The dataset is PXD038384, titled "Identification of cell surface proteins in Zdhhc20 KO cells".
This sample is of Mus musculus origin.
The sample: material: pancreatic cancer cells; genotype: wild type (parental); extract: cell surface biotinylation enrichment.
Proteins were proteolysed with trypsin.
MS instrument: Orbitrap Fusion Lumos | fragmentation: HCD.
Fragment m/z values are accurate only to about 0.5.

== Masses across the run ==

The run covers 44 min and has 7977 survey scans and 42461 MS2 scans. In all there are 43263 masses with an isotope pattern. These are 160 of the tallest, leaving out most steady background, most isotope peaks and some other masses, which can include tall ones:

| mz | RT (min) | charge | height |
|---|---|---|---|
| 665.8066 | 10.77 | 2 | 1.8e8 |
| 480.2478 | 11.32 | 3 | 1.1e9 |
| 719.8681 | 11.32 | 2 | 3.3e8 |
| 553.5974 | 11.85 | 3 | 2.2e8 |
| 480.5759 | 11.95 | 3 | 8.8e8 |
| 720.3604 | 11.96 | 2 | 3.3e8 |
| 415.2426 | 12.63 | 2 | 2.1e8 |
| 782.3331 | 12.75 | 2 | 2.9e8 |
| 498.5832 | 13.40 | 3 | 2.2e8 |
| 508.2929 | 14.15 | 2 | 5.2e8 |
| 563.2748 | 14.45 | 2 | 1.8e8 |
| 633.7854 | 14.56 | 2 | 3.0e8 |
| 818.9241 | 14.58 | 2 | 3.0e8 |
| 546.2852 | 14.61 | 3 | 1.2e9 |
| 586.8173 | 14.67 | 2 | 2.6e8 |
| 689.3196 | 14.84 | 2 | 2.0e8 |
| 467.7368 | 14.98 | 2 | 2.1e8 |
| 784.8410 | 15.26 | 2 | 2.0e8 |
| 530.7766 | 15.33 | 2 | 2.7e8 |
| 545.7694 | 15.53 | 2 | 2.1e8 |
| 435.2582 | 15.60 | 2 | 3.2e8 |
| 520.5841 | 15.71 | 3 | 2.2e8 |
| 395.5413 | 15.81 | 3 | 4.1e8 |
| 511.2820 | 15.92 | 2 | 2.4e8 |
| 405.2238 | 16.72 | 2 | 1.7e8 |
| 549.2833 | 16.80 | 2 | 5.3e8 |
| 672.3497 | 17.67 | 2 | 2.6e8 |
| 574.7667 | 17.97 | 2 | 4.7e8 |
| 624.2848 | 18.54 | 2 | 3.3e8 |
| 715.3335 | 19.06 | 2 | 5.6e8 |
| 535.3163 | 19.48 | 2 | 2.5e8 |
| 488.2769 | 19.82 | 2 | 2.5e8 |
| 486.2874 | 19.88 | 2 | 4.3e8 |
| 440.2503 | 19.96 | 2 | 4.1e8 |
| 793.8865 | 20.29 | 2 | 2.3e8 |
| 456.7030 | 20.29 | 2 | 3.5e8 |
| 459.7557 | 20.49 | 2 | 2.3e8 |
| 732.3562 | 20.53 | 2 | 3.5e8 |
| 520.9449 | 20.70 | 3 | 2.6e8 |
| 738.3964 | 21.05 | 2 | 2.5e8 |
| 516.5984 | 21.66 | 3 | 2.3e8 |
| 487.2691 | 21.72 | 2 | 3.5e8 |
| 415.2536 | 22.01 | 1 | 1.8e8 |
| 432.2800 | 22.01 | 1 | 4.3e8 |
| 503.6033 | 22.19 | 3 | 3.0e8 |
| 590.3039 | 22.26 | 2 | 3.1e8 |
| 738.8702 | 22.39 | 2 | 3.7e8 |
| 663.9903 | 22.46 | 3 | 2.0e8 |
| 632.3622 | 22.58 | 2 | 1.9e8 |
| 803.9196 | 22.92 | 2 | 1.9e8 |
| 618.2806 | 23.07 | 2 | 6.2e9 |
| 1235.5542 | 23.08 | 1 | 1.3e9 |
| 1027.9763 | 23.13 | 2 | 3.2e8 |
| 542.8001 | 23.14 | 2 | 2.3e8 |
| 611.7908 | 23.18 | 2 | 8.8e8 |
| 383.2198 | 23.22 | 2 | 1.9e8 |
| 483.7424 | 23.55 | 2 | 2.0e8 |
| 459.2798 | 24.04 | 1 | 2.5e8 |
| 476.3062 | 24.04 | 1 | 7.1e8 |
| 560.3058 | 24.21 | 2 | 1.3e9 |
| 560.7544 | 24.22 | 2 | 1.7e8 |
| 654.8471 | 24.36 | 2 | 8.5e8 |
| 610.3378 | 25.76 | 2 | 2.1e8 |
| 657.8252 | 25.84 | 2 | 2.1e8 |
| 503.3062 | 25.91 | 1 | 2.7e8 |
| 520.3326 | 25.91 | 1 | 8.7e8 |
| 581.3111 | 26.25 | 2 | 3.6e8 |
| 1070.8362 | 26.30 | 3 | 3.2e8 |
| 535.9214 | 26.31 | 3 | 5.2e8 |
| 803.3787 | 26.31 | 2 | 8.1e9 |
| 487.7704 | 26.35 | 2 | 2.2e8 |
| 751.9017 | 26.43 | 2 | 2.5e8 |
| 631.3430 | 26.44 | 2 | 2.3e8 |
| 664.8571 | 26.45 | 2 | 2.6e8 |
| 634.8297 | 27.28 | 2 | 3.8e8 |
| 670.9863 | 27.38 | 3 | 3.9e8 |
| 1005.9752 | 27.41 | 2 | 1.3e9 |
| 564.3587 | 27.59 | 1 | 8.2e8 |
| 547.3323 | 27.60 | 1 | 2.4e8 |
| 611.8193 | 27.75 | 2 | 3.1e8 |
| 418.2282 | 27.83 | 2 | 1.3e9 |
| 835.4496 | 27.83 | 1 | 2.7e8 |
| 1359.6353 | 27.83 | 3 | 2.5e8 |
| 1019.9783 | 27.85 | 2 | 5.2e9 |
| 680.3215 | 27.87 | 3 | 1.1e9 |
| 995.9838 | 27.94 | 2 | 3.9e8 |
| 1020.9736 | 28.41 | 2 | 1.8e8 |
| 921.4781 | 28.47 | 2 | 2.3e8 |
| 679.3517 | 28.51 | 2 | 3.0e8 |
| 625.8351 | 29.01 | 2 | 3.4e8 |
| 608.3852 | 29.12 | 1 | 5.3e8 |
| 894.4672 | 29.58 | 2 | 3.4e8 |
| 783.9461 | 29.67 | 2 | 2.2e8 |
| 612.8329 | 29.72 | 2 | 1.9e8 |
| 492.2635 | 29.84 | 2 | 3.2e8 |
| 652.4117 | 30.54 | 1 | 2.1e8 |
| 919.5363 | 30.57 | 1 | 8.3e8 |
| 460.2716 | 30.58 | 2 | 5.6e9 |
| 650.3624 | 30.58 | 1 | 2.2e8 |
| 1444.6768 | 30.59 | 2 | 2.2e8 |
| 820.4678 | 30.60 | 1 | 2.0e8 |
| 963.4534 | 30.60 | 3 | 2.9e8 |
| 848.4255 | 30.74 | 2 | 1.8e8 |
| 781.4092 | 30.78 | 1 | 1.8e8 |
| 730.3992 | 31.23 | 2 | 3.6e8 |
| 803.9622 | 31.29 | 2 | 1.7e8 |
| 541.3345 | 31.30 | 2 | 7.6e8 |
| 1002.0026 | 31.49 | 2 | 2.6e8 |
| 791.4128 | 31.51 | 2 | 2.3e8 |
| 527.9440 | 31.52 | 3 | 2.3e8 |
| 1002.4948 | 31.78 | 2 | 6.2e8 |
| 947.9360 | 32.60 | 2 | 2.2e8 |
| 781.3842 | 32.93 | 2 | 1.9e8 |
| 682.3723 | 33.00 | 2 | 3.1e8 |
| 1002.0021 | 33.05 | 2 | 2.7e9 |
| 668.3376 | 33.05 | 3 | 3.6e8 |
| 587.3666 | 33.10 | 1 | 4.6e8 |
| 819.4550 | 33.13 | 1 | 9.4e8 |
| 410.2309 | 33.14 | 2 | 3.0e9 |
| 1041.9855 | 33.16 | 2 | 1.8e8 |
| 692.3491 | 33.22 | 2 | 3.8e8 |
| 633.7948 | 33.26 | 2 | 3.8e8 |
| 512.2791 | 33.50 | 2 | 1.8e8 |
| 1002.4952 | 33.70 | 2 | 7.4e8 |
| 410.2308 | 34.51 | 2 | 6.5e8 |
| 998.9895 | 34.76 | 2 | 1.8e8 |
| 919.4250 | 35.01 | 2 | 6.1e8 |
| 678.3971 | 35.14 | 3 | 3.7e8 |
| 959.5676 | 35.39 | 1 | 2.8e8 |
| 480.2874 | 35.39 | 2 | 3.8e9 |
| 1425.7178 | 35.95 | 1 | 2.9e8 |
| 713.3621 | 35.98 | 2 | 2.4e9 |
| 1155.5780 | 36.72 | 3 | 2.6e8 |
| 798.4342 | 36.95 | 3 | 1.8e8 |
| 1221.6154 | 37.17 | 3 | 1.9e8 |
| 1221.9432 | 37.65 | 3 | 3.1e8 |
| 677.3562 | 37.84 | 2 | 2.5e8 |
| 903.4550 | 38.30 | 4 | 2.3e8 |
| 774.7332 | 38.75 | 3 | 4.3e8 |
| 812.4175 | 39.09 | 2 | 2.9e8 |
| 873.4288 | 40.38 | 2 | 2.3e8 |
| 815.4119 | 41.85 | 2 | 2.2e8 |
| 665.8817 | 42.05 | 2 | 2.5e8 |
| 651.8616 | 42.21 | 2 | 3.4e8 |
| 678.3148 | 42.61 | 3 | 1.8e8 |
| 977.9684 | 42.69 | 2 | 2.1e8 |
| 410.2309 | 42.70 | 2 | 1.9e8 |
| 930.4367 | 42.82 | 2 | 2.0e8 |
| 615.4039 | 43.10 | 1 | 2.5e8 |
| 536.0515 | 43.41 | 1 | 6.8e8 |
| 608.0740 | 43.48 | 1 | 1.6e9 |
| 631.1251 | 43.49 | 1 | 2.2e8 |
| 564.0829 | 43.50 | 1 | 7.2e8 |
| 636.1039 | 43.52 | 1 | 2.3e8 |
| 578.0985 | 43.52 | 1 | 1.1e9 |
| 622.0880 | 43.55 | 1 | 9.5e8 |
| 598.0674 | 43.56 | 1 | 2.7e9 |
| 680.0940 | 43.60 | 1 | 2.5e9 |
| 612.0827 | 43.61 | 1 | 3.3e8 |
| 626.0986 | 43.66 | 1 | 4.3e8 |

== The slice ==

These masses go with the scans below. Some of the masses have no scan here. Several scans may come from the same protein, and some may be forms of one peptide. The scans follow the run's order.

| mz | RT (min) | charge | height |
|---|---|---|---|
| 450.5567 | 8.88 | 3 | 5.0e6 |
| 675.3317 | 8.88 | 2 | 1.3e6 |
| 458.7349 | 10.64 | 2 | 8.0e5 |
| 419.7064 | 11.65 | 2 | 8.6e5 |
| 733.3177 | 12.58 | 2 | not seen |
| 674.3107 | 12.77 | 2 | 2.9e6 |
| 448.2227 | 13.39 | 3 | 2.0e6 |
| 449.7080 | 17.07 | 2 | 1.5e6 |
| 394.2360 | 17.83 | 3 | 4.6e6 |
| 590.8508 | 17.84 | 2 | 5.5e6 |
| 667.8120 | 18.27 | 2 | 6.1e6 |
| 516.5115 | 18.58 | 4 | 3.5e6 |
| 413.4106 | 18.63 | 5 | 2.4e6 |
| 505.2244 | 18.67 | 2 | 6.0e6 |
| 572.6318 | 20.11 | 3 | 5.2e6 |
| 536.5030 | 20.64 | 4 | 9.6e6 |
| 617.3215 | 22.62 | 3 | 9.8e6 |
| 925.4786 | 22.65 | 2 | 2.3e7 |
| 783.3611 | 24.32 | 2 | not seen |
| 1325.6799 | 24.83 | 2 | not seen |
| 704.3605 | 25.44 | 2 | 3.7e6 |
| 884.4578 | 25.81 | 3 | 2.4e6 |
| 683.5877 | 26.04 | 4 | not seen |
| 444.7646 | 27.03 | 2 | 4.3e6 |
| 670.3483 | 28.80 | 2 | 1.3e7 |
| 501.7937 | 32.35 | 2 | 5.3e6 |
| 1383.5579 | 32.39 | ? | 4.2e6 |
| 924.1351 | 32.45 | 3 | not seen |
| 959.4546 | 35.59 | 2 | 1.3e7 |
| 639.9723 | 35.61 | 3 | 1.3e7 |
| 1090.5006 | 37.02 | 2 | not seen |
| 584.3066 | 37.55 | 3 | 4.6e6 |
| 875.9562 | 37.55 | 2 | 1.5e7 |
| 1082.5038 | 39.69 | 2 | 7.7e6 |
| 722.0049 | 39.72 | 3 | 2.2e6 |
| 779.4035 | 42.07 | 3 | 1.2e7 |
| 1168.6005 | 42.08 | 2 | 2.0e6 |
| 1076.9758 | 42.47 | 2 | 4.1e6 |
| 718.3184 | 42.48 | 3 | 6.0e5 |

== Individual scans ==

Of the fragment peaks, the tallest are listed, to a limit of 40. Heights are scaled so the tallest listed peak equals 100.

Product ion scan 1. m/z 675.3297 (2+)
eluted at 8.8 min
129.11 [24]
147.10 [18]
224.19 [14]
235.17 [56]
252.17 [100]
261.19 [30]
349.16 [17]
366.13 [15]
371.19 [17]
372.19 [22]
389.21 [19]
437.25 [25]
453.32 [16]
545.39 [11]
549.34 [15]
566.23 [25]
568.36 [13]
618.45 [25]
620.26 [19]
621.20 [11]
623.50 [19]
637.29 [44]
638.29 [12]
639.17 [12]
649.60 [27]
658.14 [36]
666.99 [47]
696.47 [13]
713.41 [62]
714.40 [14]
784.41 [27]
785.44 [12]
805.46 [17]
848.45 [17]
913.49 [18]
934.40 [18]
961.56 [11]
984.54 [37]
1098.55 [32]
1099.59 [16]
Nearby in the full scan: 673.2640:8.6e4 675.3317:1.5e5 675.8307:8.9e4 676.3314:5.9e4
Match: NHNAEAPNLQNK, probability 0.99
Assignments:
129.11 → y1-18
147.10 → y1
224.19 → a2
235.17 → b2-17
252.17 → b2
261.19 → y2
349.16 → b3-17
366.13 → b3
371.19 → y3-18
372.19 → y3-17
389.21 → y3
437.25 → b4
545.39 → b10(2+)
549.34 → b5-17
566.23 → b5
618.45 → y11(2+)
620.26 → b6-17
637.29 → b6
638.29 → b6 13C
696.47 → y6-17
713.41 → y6
714.40 → y6 13C
784.41 → y7
785.44 → y7 13C
848.45 → b8
913.49 → y8
961.56 → b9
984.54 → y9
1098.55 → y10
1099.59 → y10 13C

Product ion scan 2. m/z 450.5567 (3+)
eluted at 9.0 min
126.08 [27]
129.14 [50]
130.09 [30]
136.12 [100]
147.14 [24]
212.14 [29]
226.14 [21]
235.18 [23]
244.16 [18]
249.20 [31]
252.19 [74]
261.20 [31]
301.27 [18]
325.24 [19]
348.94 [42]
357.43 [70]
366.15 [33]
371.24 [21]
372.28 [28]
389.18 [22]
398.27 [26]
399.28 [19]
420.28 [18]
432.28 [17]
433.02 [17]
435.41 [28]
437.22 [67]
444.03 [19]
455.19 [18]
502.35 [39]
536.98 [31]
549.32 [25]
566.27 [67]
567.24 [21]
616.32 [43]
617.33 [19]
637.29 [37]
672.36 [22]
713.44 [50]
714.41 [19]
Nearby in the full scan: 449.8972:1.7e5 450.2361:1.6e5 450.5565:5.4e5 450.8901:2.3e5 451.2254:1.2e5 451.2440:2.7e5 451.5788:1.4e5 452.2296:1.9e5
Same neutral mass as scan 1, at another charge and at about the same time. Recurring here: scan 1's b3, b4, b5, b6, y1, y2, y3 and y6.
Match: NHNAEAPNLQNK, probability 0.99
Assignments:
129.14 → y1-18
147.14 → y1
235.18 → b2-17
244.16 → y2-17
252.19 → b2
261.20 → y2
357.43 → y6(2+)
366.15 → b3
371.24 → y3-18
389.18 → y3
420.28 → b4-17
437.22 → b4
502.35 → y4
566.27 → b5
567.24 → b5 13C
616.32 → y5
617.33 → y5 13C
637.29 → b6
713.44 → y6
714.41 → y6 13C

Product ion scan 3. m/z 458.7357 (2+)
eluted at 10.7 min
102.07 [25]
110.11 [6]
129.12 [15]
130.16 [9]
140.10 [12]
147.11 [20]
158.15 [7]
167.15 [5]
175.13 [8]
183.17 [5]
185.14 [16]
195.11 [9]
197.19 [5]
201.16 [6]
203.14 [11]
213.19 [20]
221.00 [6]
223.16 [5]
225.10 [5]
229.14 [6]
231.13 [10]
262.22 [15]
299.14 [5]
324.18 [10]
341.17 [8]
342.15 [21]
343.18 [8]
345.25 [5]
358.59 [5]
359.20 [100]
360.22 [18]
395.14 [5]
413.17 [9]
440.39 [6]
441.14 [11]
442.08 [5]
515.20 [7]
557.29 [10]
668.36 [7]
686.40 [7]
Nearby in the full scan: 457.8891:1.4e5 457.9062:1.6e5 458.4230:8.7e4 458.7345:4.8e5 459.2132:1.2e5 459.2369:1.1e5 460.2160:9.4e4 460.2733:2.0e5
Match: ETEVVPDK, probability 0.99
Assignments:
102.07 → a1
129.12 → y1-18
147.11 → y1
203.14 → a2
213.19 → b2-18
231.13 → b2
262.22 → y2
341.17 → y3-18
342.15 → b3-18 or y3-17
359.20 → y3
441.14 → b4-18
557.29 → y5
668.36 → y6-18
686.40 → y6

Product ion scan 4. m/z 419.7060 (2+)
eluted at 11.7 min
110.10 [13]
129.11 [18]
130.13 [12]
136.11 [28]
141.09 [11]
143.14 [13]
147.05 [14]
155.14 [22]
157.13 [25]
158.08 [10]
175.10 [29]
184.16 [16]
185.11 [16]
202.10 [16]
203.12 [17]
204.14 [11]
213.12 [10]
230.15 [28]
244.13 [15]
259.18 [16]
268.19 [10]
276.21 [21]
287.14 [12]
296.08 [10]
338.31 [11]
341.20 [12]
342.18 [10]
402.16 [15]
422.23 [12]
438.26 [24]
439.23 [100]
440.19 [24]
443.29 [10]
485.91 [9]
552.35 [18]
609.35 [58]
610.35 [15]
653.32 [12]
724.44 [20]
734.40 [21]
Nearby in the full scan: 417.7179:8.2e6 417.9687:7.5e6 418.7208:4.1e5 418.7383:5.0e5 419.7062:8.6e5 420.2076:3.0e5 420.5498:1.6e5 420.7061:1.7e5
Match: NDGIYTR, probability 0.99
Assignments:
136.11 → immonium Y
157.13 → y1-18
175.10 → y1
202.10 → a2
213.12 → b2-17
230.15 → b2
259.18 → a3 or y2-17
276.21 → y2
287.14 → b3
422.23 → y3-17
439.23 → y3
440.19 → y3 13C
552.35 → y4
609.35 → y5
610.35 → y5 13C
724.44 → y6

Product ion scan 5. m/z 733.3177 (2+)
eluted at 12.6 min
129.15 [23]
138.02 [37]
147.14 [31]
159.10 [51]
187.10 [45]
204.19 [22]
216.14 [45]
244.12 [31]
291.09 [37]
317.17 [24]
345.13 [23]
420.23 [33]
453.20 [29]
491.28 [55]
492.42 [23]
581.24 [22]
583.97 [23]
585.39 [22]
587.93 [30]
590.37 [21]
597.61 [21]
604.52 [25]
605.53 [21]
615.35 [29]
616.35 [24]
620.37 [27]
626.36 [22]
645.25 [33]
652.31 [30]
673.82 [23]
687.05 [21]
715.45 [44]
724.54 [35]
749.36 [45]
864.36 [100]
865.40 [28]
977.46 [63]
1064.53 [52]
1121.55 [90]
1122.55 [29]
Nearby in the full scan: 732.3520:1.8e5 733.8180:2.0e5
Match: TGGEGSLDEEAEGSK, probability 0.99
Assignments:
129.15 → y1-18
147.14 → y1
159.10 → b2
216.14 → b3
291.09 → y3
317.17 → a4
345.13 → b4
420.23 → y4
491.28 → y5
492.42 → y5 13C
620.37 → y6
673.82 → y14-18(2+)
724.54 → parent-18(2+)
749.36 → y7
864.36 → y8
865.40 → y8 13C
977.46 → y9
1064.53 → y10
1121.55 → y11
1122.55 → y11 13C

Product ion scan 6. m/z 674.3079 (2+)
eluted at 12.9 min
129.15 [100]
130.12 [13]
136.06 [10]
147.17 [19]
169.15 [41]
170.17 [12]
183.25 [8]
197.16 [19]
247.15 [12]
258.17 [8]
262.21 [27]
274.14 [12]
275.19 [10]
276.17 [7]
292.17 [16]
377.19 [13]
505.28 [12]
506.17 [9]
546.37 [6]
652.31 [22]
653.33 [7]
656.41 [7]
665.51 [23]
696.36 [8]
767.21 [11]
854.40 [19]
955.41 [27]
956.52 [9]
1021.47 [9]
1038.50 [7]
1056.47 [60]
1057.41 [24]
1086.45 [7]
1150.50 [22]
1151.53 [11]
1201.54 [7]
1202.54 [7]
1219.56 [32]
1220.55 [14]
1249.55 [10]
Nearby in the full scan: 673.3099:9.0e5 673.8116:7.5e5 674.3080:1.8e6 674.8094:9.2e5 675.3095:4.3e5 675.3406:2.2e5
Match: KYTTSDFQDDK, probability 0.99
Assignments:
129.15 → y1-18
136.06 → immonium Y
147.17 → y1
262.21 → y2
274.14 → b2-18
292.17 → b2
377.19 → y3
505.28 → y4
652.31 → y5
653.33 → y5 13C
665.51 → parent-18(2+)
696.36 → b6
767.21 → y6
854.40 → y7
955.41 → y8
956.52 → y8 13C
1038.50 → y9-18
1056.47 → y9
1057.41 → y9 13C
1086.45 → b9
1219.56 → y10
1220.55 → y10 13C

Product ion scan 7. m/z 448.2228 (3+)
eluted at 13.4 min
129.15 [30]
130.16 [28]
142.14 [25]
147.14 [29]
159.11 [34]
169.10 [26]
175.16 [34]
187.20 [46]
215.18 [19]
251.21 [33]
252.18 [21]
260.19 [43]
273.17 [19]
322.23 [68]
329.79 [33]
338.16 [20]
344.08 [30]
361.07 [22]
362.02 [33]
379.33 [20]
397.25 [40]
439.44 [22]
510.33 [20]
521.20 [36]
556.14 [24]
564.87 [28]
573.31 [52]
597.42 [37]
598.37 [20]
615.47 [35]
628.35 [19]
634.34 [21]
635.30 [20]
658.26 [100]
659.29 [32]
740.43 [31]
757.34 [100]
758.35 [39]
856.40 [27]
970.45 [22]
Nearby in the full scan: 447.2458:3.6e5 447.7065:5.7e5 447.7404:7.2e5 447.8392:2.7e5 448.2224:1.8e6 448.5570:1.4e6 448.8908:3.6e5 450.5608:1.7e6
Match: ITGTNVVHNCER, probability 0.99
Assignments:
175.16 → y1
187.20 → a2
215.18 → b2
329.79 → y5(2+)
379.33 → y6(2+)
521.20 → y4
564.87 → y10(2+)
615.47 → y11(2+)
658.26 → y5
659.29 → y5 13C
757.34 → y6
758.35 → y6 13C
856.40 → y7
970.45 → y8

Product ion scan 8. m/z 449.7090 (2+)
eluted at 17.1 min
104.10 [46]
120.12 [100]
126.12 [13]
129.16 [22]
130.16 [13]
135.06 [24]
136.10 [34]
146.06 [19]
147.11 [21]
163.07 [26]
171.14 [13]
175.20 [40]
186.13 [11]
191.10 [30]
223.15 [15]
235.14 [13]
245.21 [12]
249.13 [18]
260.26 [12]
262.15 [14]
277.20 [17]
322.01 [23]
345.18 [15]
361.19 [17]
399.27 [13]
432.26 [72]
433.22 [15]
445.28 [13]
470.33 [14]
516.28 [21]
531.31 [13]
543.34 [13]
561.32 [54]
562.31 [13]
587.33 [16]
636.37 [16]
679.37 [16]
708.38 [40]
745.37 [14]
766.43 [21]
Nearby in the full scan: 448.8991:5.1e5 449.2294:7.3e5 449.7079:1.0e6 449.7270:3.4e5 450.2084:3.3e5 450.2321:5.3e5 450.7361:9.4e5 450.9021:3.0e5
Match: SCFEAVSR, probability 0.99
Assignments:
120.12 → immonium F
163.07 → a2
175.20 → y1
191.10 → b2
262.15 → y2
361.19 → y3
432.26 → y4
433.22 → y4 13C
543.34 → y5-18
561.32 → y5
562.31 → y5 13C
708.38 → y6

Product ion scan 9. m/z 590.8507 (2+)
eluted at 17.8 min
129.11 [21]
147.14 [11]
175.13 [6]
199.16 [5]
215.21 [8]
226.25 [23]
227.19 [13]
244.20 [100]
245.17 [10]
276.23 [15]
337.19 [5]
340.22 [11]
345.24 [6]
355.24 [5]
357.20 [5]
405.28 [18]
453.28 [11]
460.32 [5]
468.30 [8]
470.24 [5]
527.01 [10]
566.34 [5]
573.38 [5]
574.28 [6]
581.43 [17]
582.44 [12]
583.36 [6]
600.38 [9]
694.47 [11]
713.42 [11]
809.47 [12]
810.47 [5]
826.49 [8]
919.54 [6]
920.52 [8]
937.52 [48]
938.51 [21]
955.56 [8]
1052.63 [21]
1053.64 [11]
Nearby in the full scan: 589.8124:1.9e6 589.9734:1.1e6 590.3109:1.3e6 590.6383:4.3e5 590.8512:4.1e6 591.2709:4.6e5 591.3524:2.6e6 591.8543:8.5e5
Match: KPEIILQDPK, probability 0.99
Assignments:
129.11 → y1-18
147.14 → y1
226.25 → b2
244.20 → y2
337.19 → b3-18
355.24 → b3
357.20 → y6(2+)
468.30 → b4
470.24 → y4-17
527.01 → y9(2+)
581.43 → b5
600.38 → y5
694.47 → b6
713.42 → y6
809.47 → y7-17
810.47 → y7-17 13C
826.49 → y7
919.54 → b8-18
920.52 → b8-17
937.52 → b8
955.56 → y8
1052.63 → y9
1053.64 → y9 13C

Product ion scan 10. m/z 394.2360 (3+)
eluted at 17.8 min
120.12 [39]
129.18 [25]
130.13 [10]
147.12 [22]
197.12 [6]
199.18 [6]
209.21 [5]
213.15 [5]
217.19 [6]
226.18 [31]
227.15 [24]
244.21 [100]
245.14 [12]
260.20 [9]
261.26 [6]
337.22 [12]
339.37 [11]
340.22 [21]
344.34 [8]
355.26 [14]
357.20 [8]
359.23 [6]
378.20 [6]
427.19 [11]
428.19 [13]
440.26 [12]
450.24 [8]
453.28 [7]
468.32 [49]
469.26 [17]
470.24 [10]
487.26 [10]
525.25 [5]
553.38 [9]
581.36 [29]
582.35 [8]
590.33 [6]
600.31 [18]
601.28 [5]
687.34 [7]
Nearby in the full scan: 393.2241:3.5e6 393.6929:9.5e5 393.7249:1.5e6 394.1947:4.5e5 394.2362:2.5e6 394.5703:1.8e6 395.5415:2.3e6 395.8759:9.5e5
Same neutral mass as scan 9, at another charge and at about the same time. Recurring here: scan 9's b2, b3, b4, b5, y1, y2, y5 and y6(2+).
Match: KPEIILQDPK, probability 0.99
Assignments:
129.18 → y1-18
147.12 → y1
209.21 → b2-17
226.18 → b2
244.21 → y2
337.22 → b3-18
355.26 → b3
357.20 → y6(2+)
359.23 → y3
440.26 → a4
450.24 → b4-18
468.32 → b4
487.26 → y4
581.36 → b5
582.35 → b5 13C
600.31 → y5
601.28 → y5 13C

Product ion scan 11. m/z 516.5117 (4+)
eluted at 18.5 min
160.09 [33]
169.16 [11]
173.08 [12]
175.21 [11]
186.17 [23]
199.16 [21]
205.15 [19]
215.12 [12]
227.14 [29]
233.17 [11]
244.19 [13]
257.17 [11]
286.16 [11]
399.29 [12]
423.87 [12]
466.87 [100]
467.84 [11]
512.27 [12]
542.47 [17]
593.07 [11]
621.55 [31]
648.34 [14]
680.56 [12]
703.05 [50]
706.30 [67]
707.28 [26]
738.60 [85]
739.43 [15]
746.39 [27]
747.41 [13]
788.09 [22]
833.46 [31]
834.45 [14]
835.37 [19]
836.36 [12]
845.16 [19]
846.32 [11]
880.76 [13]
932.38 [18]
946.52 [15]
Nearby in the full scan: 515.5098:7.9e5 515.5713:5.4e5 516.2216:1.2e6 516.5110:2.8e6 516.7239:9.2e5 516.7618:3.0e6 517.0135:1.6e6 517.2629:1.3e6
Match: MTAANVAYGTHLSPHLSHR, probability 0.99
Assignments:
175.21 → y1
205.15 → a2
215.12 → b2-18
233.17 → b2
286.16 → b3-18
399.29 → y3
512.27 → y4
542.47 → y9(2+)
593.07 → y10(2+)
621.55 → y11(2+)
703.05 → y12(2+)
738.60 → y13(2+)
746.39 → y6
747.41 → y6 13C
788.09 → y14(2+)
833.46 → y7
834.45 → y7 13C
845.16 → y15(2+)
880.76 → y16(2+)
946.52 → y8

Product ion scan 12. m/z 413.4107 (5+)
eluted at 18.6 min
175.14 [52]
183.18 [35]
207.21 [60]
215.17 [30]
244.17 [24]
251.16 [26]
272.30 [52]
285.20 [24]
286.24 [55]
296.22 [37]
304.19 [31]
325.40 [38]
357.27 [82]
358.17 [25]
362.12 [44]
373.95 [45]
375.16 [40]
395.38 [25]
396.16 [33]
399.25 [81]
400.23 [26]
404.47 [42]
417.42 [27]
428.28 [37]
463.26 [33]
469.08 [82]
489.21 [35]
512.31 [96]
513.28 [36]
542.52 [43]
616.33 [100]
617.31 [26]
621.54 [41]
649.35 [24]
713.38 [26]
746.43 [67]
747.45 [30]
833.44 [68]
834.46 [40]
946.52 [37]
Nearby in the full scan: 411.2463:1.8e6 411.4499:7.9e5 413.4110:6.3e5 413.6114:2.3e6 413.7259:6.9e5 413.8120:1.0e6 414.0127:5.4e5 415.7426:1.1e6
The same neutral mass as scan 11, in a different charge state and at about the same time. The peaks in common include scan 11's y1, y3, y4, y6, y7, y8, y9(2+) and y11(2+).
Match: MTAANVAYGTHLSPHLSHR, probability 0.99
Assignments:
175.14 → y1
215.17 → b2-18
304.19 → b3
362.12 → y9(3+)
399.25 → y3
400.23 → y3 13C
417.42 → y7(2+)
469.08 → y12(3+)
489.21 → b5
512.31 → y4
513.28 → y4 13C
542.52 → y9(2+)
621.54 → y11(2+)
649.35 → y5
746.43 → y6
747.45 → y6 13C
833.44 → y7
834.46 → y7 13C
946.52 → y8

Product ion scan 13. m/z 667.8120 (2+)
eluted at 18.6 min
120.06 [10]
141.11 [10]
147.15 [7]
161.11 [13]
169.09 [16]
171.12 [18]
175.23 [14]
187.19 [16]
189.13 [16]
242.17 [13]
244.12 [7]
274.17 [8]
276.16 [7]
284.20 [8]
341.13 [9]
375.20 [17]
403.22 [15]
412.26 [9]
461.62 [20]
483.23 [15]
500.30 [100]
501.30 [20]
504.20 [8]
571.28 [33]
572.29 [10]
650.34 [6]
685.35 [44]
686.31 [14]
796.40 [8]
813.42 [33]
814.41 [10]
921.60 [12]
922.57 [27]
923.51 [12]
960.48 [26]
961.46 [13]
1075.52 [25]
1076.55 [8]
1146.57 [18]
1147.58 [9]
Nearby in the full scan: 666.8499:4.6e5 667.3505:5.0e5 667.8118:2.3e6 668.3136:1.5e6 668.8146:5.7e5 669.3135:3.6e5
Match: TSADFQNAPPMR, probability 0.99
Assignments:
120.06 → immonium F
161.11 → a2
171.12 → b2-18
175.23 → y1
189.13 → b2
242.17 → b3-18
375.20 → b4
403.22 → y3
483.23 → y4-17
500.30 → y4
501.30 → y4 13C
504.20 → b5-18
571.28 → y5
572.29 → y5 13C
650.34 → b6
685.35 → y6
686.31 → y6 13C
796.40 → y7-17
813.42 → y7
814.41 → y7 13C
960.48 → y8
961.46 → y8 13C
1075.52 → y9
1076.55 → y9 13C
1146.57 → y10
1147.58 → y10 13C

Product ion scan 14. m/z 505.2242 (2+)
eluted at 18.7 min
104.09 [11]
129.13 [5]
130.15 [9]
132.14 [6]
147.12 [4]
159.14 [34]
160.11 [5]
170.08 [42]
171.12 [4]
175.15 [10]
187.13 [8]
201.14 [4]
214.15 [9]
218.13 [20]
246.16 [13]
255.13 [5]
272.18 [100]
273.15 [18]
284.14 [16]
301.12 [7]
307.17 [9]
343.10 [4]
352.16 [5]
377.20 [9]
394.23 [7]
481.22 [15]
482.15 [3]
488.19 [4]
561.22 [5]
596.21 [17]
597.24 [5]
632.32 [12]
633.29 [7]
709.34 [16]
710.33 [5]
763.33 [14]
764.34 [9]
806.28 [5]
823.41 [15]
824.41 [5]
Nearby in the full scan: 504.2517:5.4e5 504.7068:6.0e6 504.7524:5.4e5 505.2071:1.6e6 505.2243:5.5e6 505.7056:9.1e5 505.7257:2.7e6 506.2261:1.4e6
Match: NDAGYSEPR picked at isotope +1, probability 0.65
Assignments:
175.15 → y1
255.13 → y2-17
272.18 → y2
284.14 → b3-17
301.12 → b3
488.19 → y4
709.34 → a7
806.28 → a8

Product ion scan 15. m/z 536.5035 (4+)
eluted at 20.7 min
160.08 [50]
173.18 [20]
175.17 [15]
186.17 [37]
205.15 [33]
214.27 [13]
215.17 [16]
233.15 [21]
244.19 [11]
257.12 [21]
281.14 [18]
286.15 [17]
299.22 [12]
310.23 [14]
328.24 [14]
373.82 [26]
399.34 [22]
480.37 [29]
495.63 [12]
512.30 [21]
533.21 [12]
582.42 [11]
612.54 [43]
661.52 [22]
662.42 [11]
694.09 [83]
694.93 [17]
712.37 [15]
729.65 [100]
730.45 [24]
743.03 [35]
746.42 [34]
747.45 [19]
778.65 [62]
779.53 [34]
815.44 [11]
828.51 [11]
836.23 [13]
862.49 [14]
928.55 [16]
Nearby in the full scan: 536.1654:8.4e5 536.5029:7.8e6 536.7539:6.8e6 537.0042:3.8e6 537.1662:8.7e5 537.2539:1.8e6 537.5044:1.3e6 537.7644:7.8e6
Relative to scan 11, the neutral mass is about 79.97 Da heavier. Shared peaks include that scan's b2, y1, y3 and y6. Shifted by that mass, divided by the ion's charge: that scan's y11(2+) to 661.52, y12(2+) to 743.03, y13(2+) to 778.65.
Match: MTAANVAYGTHLS(ph)PHLSHR, probability 0.90
Assignments:
175.17 → y1
205.15 → a2
215.17 → b2-18
233.15 → b2
286.15 → b3-18
373.82 → y6(2+)
399.34 → y3
582.42 → y9(2+) or b16(3+)
612.54 → y11-98(2+)
661.52 → y11(2+)
694.09 → y12-98(2+)
729.65 → y13-98(2+)
743.03 → y12(2+)
746.42 → y6
747.45 → y6 13C
778.65 → y13(2+)
815.44 → y7-98
836.23 → y15-98(2+)
928.55 → y8-98

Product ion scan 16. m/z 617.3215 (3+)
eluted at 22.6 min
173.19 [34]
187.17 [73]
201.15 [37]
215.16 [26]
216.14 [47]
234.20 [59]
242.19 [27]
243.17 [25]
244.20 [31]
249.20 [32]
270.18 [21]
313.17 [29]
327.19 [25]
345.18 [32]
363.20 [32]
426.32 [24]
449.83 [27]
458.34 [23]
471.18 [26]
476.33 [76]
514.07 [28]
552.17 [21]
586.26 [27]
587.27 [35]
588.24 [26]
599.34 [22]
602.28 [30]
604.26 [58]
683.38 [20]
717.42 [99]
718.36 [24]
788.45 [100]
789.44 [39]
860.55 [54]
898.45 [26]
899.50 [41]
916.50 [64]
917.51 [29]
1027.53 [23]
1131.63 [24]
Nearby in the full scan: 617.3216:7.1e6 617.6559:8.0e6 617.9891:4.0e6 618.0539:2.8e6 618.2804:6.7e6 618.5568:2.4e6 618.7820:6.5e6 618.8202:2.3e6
Match: ISSTSGSVSQQALQLESK, probability 0.99
Assignments:
173.19 → a2
201.15 → b2
234.20 → y2
270.18 → b3-18
363.20 → y3
458.34 → b5-18 or y4-18
476.33 → y4
586.26 → y5-18
587.27 → y5-17
602.28 → b7-18
604.26 → y5
717.42 → y6
718.36 → y6 13C
788.45 → y7
789.44 → y7 13C
898.45 → y8-18
899.50 → y8-17
916.50 → y8
917.51 → y8 13C
1027.53 → y9-17
1131.63 → y10

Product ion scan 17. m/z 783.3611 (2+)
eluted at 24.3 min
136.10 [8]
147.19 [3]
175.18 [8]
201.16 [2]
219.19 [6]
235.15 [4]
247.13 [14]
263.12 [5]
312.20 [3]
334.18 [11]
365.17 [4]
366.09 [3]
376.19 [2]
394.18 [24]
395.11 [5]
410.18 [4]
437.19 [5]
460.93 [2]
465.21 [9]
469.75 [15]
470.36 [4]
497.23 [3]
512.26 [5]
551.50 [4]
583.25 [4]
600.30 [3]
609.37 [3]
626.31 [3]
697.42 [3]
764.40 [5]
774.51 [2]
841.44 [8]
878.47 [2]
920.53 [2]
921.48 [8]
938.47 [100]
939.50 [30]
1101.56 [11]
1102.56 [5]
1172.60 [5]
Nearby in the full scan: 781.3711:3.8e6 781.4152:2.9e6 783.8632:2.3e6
Match: MDFAYPGSANSLHR, probability 0.99
Assignments:
136.10 → immonium Y
175.18 → y1
219.19 → a2
247.13 → b2
312.20 → y2
376.19 → b3-18
394.18 → b3
395.11 → b3 13C
437.19 → a4
465.21 → b4
469.75 → y9(2+)
512.26 → y4
551.50 → y10(2+)
600.30 → a5
609.37 → y5-17
626.31 → y5
697.42 → y6
764.40 → b7-18
774.51 → parent-18(2+)
841.44 → y8
920.53 → y9-18
921.48 → y9-17
938.47 → y9
939.50 → y9 13C
1101.56 → y10
1102.56 → y10 13C
1172.60 → y11

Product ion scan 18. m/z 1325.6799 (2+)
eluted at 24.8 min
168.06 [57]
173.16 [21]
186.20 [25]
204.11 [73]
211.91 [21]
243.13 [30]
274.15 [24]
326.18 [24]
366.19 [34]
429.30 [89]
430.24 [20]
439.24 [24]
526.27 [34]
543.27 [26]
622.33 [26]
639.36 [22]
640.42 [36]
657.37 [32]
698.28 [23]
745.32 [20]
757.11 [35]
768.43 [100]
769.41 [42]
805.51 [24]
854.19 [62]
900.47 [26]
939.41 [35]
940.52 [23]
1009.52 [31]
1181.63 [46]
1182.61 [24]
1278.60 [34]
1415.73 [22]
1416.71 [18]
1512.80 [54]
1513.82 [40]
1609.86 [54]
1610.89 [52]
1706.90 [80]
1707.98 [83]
Match: SLINQTLSSPPPPHGDLGAPQNPNAK, probability 0.90
Assignments:
173.16 → a2
429.30 → y4
430.24 → y4 13C
526.27 → y5-17
543.27 → y5
639.36 → b6-18
640.42 → b6-17
657.37 → b6
757.11 → y15(2+)
768.43 → y7
769.41 → y7 13C
805.51 → y16(2+)
854.19 → y17(2+)
1009.52 → y10
1181.63 → y12
1182.61 → y12 13C
1415.73 → y14
1416.71 → y14 13C
1512.80 → y15
1513.82 → y15 13C
1609.86 → y16
1610.89 → y16 13C
1706.90 → y17
1707.98 → y17 13C

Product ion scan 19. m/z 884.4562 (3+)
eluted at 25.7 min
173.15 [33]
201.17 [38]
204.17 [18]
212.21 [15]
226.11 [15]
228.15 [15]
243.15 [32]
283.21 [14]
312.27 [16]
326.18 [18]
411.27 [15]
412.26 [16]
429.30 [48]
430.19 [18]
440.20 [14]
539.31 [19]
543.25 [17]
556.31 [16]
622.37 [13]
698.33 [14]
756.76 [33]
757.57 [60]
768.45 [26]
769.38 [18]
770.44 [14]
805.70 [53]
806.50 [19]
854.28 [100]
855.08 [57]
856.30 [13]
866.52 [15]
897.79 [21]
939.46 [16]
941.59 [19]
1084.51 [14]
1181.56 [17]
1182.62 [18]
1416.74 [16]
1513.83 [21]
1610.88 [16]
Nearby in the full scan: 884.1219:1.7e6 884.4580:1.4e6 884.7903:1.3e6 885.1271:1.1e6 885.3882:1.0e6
Compared with scan 18, this peptide measures about 1.00 Da heavier. The peaks in common include that scan's y4, y5, y15(2+), y16(2+) and y17(2+).
Match: SLINQTLSSPPPPHGDLGAPQ(deam)NPNAK, probability 0.70 / SLINQTLSSPPPPHGDLGAPQN(deam)PNAK, probability 0.10
Assignments, assuming the first:
173.15 → a2
201.17 → b2
411.27 → b4-17 or y4-18
412.26 → y4-17
429.30 → y4
430.19 → y4 13C
539.31 → b5-17
543.25 → y5
556.31 → b5
757.57 → y15(2+)
769.38 → y7
805.70 → y16(2+)
854.28 → y17(2+)
897.79 → b18-18(2+) or y18(2+)
941.59 → y19(2+)
1182.62 → y12
1416.74 → y14
1513.83 → y15
1610.88 → y16

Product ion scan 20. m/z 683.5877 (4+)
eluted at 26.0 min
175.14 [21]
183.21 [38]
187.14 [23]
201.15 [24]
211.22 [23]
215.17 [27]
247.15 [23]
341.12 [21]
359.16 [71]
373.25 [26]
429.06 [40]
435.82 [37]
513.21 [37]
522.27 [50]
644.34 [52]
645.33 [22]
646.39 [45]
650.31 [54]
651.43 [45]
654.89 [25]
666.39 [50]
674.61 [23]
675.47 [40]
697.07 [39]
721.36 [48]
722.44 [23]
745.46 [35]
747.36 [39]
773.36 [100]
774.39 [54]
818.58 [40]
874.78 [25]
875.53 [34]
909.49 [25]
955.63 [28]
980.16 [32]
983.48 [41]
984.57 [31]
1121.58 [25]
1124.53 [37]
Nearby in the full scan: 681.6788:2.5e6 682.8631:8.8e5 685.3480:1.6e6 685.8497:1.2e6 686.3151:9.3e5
Match: ARSPTMEPLLATAHMSQSTAQYPSR, probability 0.99
Assignments:
175.14 → y1
341.12 → y3-18
359.16 → y3
435.82 → b8(2+)
513.21 → b5
522.27 → y4
644.34 → b6
645.33 → b6 13C
650.31 → y5
697.07 → y12(2+)
721.36 → y6
722.44 → y6 13C
773.36 → b7
774.39 → b7 13C
818.58 → y15(2+)
874.78 → y16(2+)
909.49 → y8
955.63 → b18(2+)
980.16 → y18(2+)
983.48 → b9
984.57 → b9 13C
1124.53 → y10

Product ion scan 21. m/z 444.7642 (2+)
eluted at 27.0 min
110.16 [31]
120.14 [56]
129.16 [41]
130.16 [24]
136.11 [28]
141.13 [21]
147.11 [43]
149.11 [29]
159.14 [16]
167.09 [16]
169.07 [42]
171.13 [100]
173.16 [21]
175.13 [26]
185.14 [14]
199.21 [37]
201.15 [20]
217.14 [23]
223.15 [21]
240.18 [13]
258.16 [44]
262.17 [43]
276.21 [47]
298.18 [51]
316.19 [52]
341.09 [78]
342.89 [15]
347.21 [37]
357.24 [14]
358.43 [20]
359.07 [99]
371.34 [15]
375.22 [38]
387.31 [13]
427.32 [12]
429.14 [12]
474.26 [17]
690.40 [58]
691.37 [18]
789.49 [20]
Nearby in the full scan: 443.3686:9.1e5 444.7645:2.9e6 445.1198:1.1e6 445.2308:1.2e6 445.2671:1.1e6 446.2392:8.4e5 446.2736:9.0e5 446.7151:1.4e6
Match: VVCLVLDK, probability 0.99
Assignments:
129.16 → y1-18
147.11 → y1
171.13 → a2
199.21 → b2
262.17 → y2
357.24 → y3-18
375.22 → y3
474.26 → y4
690.40 → y6
691.37 → y6 13C
789.49 → y7

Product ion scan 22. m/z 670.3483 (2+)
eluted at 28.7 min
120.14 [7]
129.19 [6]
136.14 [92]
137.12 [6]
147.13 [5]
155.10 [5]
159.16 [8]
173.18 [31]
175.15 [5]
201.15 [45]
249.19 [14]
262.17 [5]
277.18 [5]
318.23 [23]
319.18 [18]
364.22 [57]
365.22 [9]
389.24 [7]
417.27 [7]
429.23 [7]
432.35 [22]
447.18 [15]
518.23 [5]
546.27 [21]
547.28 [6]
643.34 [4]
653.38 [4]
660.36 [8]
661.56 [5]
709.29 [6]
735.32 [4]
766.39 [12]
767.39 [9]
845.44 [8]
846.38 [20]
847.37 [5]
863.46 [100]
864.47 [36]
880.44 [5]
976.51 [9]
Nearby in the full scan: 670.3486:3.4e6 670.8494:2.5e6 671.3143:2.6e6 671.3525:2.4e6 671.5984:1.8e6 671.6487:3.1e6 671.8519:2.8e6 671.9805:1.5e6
Match: SLYIPGYVENGK, probability 0.99
Assignments:
129.19 → y1-18
136.14 → immonium Y
147.13 → y1
173.18 → a2
201.15 → b2
318.23 → y3
364.22 → b3
365.22 → b3 13C
429.23 → y4-18
432.35 → y8(2+)
447.18 → y4
546.27 → y5
547.28 → y5 13C
709.29 → y6
766.39 → y7
845.44 → y8-18
846.38 → y8-17
847.37 → y8-17 13C
863.46 → y8
864.47 → y8 13C
976.51 → y9

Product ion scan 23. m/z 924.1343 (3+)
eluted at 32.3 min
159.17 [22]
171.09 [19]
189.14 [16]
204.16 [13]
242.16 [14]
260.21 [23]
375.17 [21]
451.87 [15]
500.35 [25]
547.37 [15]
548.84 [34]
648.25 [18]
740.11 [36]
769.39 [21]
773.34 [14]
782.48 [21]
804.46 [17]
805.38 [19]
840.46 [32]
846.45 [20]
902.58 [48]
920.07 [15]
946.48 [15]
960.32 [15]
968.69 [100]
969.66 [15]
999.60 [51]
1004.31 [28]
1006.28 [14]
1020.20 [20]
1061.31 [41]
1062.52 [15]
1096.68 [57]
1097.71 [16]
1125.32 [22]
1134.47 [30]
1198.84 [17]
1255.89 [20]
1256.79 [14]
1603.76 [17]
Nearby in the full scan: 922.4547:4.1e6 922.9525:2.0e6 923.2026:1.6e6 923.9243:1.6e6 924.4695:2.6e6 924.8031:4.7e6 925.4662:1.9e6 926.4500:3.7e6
Match: TSADFQNAPPMRGTEAPPPPTFSLLK, probability 0.99
Assignments:
171.09 → b2-18
189.14 → b2
242.16 → b3-18
260.21 → y2
375.17 → b4
451.87 → y8(2+)
500.35 → y9(2+)
548.84 → y10(2+)
805.38 → y7
902.58 → y8
920.07 → y17(2+)
968.69 → y18(2+)
999.60 → y9
1004.31 → y19(2+)
1061.31 → y20(2+)
1096.68 → y10
1097.71 → y10 13C
1125.32 → y21(2+)
1198.84 → y22(2+)
1255.89 → b24(2+) or y23(2+)
1603.76 → b15

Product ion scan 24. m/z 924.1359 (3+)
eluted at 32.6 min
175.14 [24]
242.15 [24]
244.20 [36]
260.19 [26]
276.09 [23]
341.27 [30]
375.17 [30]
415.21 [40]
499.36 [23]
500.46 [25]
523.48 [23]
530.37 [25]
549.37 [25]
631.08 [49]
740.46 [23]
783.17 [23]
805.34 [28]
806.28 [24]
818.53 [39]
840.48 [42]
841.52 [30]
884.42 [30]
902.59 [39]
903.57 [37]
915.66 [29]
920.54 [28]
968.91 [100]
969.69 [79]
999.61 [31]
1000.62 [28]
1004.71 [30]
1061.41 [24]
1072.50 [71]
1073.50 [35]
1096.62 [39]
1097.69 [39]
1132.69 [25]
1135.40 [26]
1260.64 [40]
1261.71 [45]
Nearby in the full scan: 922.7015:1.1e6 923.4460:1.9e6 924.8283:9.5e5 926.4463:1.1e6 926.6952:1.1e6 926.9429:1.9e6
The same precursor as scan 23 and at about the same time. Recurring here: scan 23's b4, y2, y8, y9, y9(2+), y10, y18(2+) and y20(2+).
Match: TSADFQNAPPMRGTEAPPPPTFSLLK, probability 0.90
Assignments:
242.15 → b3-18
260.19 → y2
375.17 → b4
500.46 → y9(2+)
902.59 → y8
968.91 → y18(2+)
999.61 → y9
1061.41 → y20(2+)
1096.62 → y10

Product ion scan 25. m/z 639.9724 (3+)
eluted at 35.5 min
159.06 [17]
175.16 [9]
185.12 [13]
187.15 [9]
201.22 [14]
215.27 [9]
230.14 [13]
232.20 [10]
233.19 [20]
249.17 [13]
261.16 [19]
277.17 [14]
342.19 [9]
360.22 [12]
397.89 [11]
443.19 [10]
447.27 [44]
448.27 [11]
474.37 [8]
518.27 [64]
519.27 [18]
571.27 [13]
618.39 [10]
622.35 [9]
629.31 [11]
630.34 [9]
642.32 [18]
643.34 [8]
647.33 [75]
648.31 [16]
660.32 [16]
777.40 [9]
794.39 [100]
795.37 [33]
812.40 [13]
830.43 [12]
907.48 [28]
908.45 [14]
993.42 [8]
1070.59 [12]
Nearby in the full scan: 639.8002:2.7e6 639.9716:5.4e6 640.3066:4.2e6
Match: EMVTQASTYLFEASQGR, probability 0.99
Assignments:
175.16 → y1
232.20 → y2
233.19 → a2
261.16 → b2
342.19 → b3-18 or y3-18
360.22 → y3 or b3
397.89 → y7(2+)
443.19 → b4-18
447.27 → y4
448.27 → y4 13C
518.27 → y5
519.27 → y5 13C
571.27 → b5-18
629.31 → y6-18
642.32 → b6-18
647.33 → y6
648.31 → y6 13C
660.32 → b6
777.40 → y7-17
794.39 → y7
795.37 → y7 13C
830.43 → b8-18
907.48 → y8
908.45 → y8 13C
993.42 → b9-18
1070.59 → y9

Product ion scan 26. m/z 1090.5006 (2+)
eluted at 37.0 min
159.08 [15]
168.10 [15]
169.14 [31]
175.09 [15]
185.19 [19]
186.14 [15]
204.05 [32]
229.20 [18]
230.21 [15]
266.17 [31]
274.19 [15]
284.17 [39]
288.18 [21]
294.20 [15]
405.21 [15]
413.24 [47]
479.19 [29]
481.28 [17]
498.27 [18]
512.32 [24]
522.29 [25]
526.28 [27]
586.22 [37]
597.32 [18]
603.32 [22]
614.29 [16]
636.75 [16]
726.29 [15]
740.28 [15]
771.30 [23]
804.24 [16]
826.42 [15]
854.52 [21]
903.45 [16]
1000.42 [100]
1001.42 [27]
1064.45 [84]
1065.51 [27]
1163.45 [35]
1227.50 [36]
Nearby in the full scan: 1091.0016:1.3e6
Match: VPSVELTNLYPYCDYEM(ox)K, probability 0.90
Assignments:
169.14 → a2
266.17 → b3-18
284.17 → b3
294.20 → y2
405.21 → y3-18
512.32 → b5
586.22 → y4
597.32 → a6
614.29 → y9(2+)
726.29 → b7
804.24 → y6
1064.45 → y8
1065.51 → y8 13C
1227.50 → y9

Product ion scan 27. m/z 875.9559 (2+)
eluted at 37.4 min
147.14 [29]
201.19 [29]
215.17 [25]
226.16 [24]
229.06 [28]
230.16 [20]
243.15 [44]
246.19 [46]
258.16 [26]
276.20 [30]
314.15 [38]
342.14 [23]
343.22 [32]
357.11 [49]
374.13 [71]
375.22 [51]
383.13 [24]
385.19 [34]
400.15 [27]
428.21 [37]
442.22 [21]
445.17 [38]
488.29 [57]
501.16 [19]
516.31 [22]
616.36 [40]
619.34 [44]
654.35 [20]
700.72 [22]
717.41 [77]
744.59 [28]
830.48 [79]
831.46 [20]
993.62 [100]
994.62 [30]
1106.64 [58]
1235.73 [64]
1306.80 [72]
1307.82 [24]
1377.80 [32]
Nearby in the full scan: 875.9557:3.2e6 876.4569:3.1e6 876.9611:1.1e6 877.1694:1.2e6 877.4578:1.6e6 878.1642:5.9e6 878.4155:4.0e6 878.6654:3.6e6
Match: MNQAAELYLTQIVEK, probability 0.99
Assignments:
147.14 → y1
229.06 → b2-17
246.19 → b2
258.16 → y2-18
276.20 → y2
357.11 → b3-17
374.13 → b3
428.21 → b4-17
445.17 → b4
488.29 → y4
516.31 → b5
616.36 → y5
654.35 → y11(2+)
717.41 → y6
744.59 → y13-18(2+)
830.48 → y7
831.46 → y7 13C
993.62 → y8
994.62 → y8 13C
1106.64 → y9
1235.73 → y10
1306.80 → y11
1307.82 → y11 13C
1377.80 → y12

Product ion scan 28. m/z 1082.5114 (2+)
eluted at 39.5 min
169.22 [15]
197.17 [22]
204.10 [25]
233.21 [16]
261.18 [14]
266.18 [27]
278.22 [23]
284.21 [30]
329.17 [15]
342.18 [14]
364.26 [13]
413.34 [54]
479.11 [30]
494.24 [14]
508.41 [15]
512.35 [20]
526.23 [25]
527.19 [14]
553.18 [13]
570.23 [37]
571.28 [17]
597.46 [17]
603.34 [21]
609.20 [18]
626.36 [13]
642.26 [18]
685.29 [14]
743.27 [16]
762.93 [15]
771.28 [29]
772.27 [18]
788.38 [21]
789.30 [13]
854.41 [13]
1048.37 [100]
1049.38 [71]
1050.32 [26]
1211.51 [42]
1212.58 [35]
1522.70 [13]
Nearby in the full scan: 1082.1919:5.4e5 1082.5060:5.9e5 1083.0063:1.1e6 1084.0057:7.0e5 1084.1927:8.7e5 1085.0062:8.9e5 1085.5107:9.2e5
Relative to scan 26, the neutral mass is about 15.98 Da lighter. Shared peaks include that scan's b3 and b5. Shifted by that mass: that scan's y2 to 278.22, y4 to 570.23, y6 to 788.38, y8 to 1048.37, y9 to 1211.51.
Match: VPSVELTNLYPYCDYEMK, probability 0.90
Assignments:
169.22 → a2
197.17 → b2
261.18 → y2-17
266.18 → b3-18
278.22 → y2
284.21 → b3
494.24 → b5-18
512.35 → b5
553.18 → y4-17
570.23 → y4
571.28 → y4 13C
597.46 → a6 or y9-18(2+)
685.29 → y5
771.28 → y6-17
772.27 → y6-17 13C
788.38 → y6
789.30 → y6 13C
1048.37 → y8
1049.38 → y8 13C
1211.51 → y9
1212.58 → y9 13C
1522.70 → y12-17

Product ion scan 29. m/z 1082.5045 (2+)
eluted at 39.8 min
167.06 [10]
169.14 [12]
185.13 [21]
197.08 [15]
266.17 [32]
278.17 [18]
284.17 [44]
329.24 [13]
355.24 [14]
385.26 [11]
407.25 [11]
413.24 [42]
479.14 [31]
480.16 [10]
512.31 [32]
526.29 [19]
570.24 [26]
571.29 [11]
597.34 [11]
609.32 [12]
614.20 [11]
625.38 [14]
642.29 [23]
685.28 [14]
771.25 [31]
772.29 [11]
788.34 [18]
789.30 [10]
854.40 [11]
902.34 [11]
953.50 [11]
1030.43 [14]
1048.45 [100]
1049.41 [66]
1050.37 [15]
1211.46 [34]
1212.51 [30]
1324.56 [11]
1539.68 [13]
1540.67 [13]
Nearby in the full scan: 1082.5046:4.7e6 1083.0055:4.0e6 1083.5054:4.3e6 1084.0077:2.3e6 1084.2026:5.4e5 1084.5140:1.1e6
Same precursor as scan 28 and at about the same time. The peaks in common include that scan's b3, b5, y2, y4, y5, y6, y8 and y9.
Match: VPSVELTNLYPYCDYEMK, probability 0.99
Assignments:
169.14 → a2
197.08 → b2
266.17 → b3-18
278.17 → y2
284.17 → b3
355.24 → a4
407.25 → y3
512.31 → b5
570.24 → y4
571.29 → y4 13C
597.34 → a6
625.38 → b6
685.28 → y5
771.25 → y6-17
772.29 → y6-17 13C
788.34 → y6
789.30 → y6 13C
953.50 → b9
1030.43 → y8-18
1048.45 → y8
1049.41 → y8 13C
1211.46 → y9
1212.51 → y9 13C
1324.56 → y10
1539.68 → y12
1540.67 → y12 13C

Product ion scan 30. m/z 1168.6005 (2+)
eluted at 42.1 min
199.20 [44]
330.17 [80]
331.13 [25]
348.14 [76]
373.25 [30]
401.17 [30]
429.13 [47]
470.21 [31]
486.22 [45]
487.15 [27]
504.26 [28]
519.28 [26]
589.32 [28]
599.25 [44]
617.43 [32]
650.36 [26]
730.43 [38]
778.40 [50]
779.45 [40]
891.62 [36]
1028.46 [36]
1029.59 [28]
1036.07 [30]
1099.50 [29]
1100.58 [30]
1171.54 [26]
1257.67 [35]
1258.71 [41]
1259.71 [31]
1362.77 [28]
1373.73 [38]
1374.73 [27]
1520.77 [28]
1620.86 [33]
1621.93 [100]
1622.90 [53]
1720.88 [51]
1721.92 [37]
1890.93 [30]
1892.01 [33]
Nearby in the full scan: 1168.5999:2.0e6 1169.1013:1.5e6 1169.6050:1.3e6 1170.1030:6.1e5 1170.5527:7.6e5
Match: ESMVGLVTFDSAAHIQNYLIK, probability 0.99
Assignments:
330.17 → b3-18
348.14 → b3
373.25 → y3
429.13 → b4-18
486.22 → b5-18
504.26 → b5
519.28 → y4-17
589.32 → a6
599.25 → b6-18
617.43 → b6
650.36 → y5
778.40 → y6
891.62 → y7
1028.46 → y8
1029.59 → y8 13C
1099.50 → y9
1257.67 → y11
1620.86 → y14

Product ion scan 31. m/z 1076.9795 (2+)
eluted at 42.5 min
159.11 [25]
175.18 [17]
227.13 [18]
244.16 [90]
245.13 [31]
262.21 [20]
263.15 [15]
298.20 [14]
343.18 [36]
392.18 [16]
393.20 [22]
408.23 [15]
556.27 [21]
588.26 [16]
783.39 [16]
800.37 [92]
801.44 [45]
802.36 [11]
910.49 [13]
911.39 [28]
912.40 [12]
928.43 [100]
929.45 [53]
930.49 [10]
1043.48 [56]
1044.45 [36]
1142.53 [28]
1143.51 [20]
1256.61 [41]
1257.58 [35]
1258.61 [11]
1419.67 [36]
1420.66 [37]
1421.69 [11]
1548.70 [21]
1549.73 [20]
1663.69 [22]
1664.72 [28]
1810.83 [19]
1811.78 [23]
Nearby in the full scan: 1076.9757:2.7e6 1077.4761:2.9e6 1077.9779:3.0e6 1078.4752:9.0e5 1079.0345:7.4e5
Match: WGVFDEYNVDQPFYMSR, probability 0.99
Assignments:
175.18 → y1
227.13 → b2-17
244.16 → b2
262.21 → y2
343.18 → b3
393.20 → y3
556.27 → y4
588.26 → b5-17
783.39 → y6-17
800.37 → y6
801.44 → y6 13C
910.49 → y7-18
911.39 → y7-17
912.40 → y7-17 13C
928.43 → y7
929.45 → y7 13C
1043.48 → y8
1044.45 → y8 13C
1142.53 → y9
1143.51 → y9 13C
1256.61 → y10
1257.58 → y10 13C
1419.67 → y11
1420.66 → y11 13C
1548.70 → y12
1549.73 → y12 13C
1663.69 → y13
1810.83 → y14
1811.78 → y14 13C

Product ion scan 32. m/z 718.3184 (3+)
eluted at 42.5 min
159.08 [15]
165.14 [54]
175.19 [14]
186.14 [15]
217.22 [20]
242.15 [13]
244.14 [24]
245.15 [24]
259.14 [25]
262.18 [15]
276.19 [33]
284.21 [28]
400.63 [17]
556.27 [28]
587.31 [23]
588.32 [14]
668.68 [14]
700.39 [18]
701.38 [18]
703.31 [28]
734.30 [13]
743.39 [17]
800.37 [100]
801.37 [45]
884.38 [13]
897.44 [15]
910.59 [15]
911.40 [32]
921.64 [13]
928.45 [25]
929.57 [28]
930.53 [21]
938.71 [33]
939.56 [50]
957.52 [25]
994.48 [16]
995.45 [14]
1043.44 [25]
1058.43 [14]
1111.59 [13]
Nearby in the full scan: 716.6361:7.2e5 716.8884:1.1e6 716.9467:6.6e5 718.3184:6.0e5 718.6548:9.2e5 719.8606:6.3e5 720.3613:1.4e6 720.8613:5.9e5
Same neutral mass as scan 31, at another charge and at about the same time. Recurring here: that scan's b2, y1, y2, y4, y6, y7 and y8.
Match: WGVFDEYNVDQPFYMSR, probability 0.99
Assignments:
159.08 → immonium W
175.19 → y1
244.14 → b2
262.18 → y2
400.63 → y6(2+)
556.27 → y4
587.31 → b5-18
703.31 → y5
734.30 → b6
800.37 → y6
801.37 → y6 13C
897.44 → b7
911.40 → y7-17
928.45 → y7
1043.44 → y8

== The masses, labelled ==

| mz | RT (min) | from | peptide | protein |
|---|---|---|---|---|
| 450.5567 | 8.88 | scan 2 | NHNAEAPNLQNK | Clca3a1 |
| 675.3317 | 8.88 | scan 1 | NHNAEAPNLQNK | Clca3a1 |
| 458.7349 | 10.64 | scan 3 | ETEVVPDK | Tpbg |
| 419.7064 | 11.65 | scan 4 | NDGIYTR | Clca3a1 |
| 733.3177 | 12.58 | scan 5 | TGGEGSLDEEAEGSK | Palm3 |
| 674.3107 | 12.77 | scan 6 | KYTTSDFQDDK | Clca3a1 |
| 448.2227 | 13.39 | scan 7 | ITGTNVVHNCER | Clca3a1 |
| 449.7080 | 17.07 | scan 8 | SCFEAVSR | Clca3a1 |
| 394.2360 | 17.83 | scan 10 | KPEIILQDPK | Clca3a1 |
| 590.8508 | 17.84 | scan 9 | KPEIILQDPK | Clca3a1 |
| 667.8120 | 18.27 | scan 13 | TSADFQNAPPMR | Clca3a1 |
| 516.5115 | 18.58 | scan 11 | MTAANVAYGTHLSPHLSHR | Itgb4 |
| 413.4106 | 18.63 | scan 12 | MTAANVAYGTHLSPHLSHR | Itgb4 |
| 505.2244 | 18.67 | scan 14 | NDAGYSEPR picked at isotope +1 (uncertain) | - |
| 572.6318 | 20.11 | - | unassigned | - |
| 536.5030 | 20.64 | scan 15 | MTAANVAYGTHLS(ph)PHLSHR | Itgb4 |
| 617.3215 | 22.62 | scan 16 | ISSTSGSVSQQALQLESK | Clca3a1 |
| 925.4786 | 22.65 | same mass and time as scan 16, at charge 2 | ISSTSGSVSQQALQLESK | Clca3a1 |
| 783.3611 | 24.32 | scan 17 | MDFAYPGSANSLHR | Itgb4 |
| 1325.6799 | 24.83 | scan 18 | SLINQTLSSPPPPHGDLGAPQNPNAK | Itgb4 |
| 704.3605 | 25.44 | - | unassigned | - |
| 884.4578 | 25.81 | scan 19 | SLINQTLSSPPPPHGDLGAPQ(deam)NPNAK (uncertain) | Itgb4, if the peptide is right |
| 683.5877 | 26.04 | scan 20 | ARSPTMEPLLATAHMSQSTAQYPSR | Clca3a1 |
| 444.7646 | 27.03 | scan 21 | VVCLVLDK | Clca3a1 |
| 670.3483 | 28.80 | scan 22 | SLYIPGYVENGK | Clca3a1 |
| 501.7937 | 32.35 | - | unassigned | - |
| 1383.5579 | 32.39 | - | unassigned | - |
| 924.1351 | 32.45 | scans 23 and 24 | TSADFQNAPPMRGTEAPPPPTFSLLK | Clca3a1 |
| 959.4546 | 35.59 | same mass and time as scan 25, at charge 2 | EMVTQASTYLFEASQGR | Clca3a1 |
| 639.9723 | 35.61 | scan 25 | EMVTQASTYLFEASQGR | Clca3a1 |
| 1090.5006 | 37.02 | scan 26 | VPSVELTNLYPYCDYEM(ox)K | Itgb4 |
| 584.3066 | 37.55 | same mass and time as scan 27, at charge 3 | MNQAAELYLTQIVEK | Clca3a1 |
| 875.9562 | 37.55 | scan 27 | MNQAAELYLTQIVEK | Clca3a1 |
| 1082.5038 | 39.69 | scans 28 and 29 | VPSVELTNLYPYCDYEMK | Itgb4 |
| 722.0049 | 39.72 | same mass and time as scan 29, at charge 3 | VPSVELTNLYPYCDYEMK | Itgb4 |
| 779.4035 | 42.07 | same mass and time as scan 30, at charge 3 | ESMVGLVTFDSAAHIQNYLIK | Clca3a1 |
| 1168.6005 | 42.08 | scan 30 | ESMVGLVTFDSAAHIQNYLIK | Clca3a1 |
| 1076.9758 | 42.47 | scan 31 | WGVFDEYNVDQPFYMSR | Clca3a1 |
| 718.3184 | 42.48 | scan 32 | WGVFDEYNVDQPFYMSR | Clca3a1 |

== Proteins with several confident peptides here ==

- Scans 1, 2, 4, 6, 7, 8, 9, 10, 13, 16, 20, 21, 22, 23, 24, 25, 27, 30, 31 and 32: 16 peptides of Calcium-activated chloride channel regulator 3A-1 (Clca3a1, Q9QX15). These scans cover residues 54-70, 162-178, 191-202, 254-265, 278-303, 308-315, 328-363, 423-430, 476-493, 527-536, 539-549, 588-612, 659-665 and 699-710 of its 902 residues.
- Scans 11, 12, 15, 17, 18, 26, 28 and 29: 4 peptides of Integrin beta-4 (Itgb4, A2A863). These scans cover residues 1113-1138, 1180-1197 and 1444-1476 of its 1818 residues. Scan 19 may belong here too.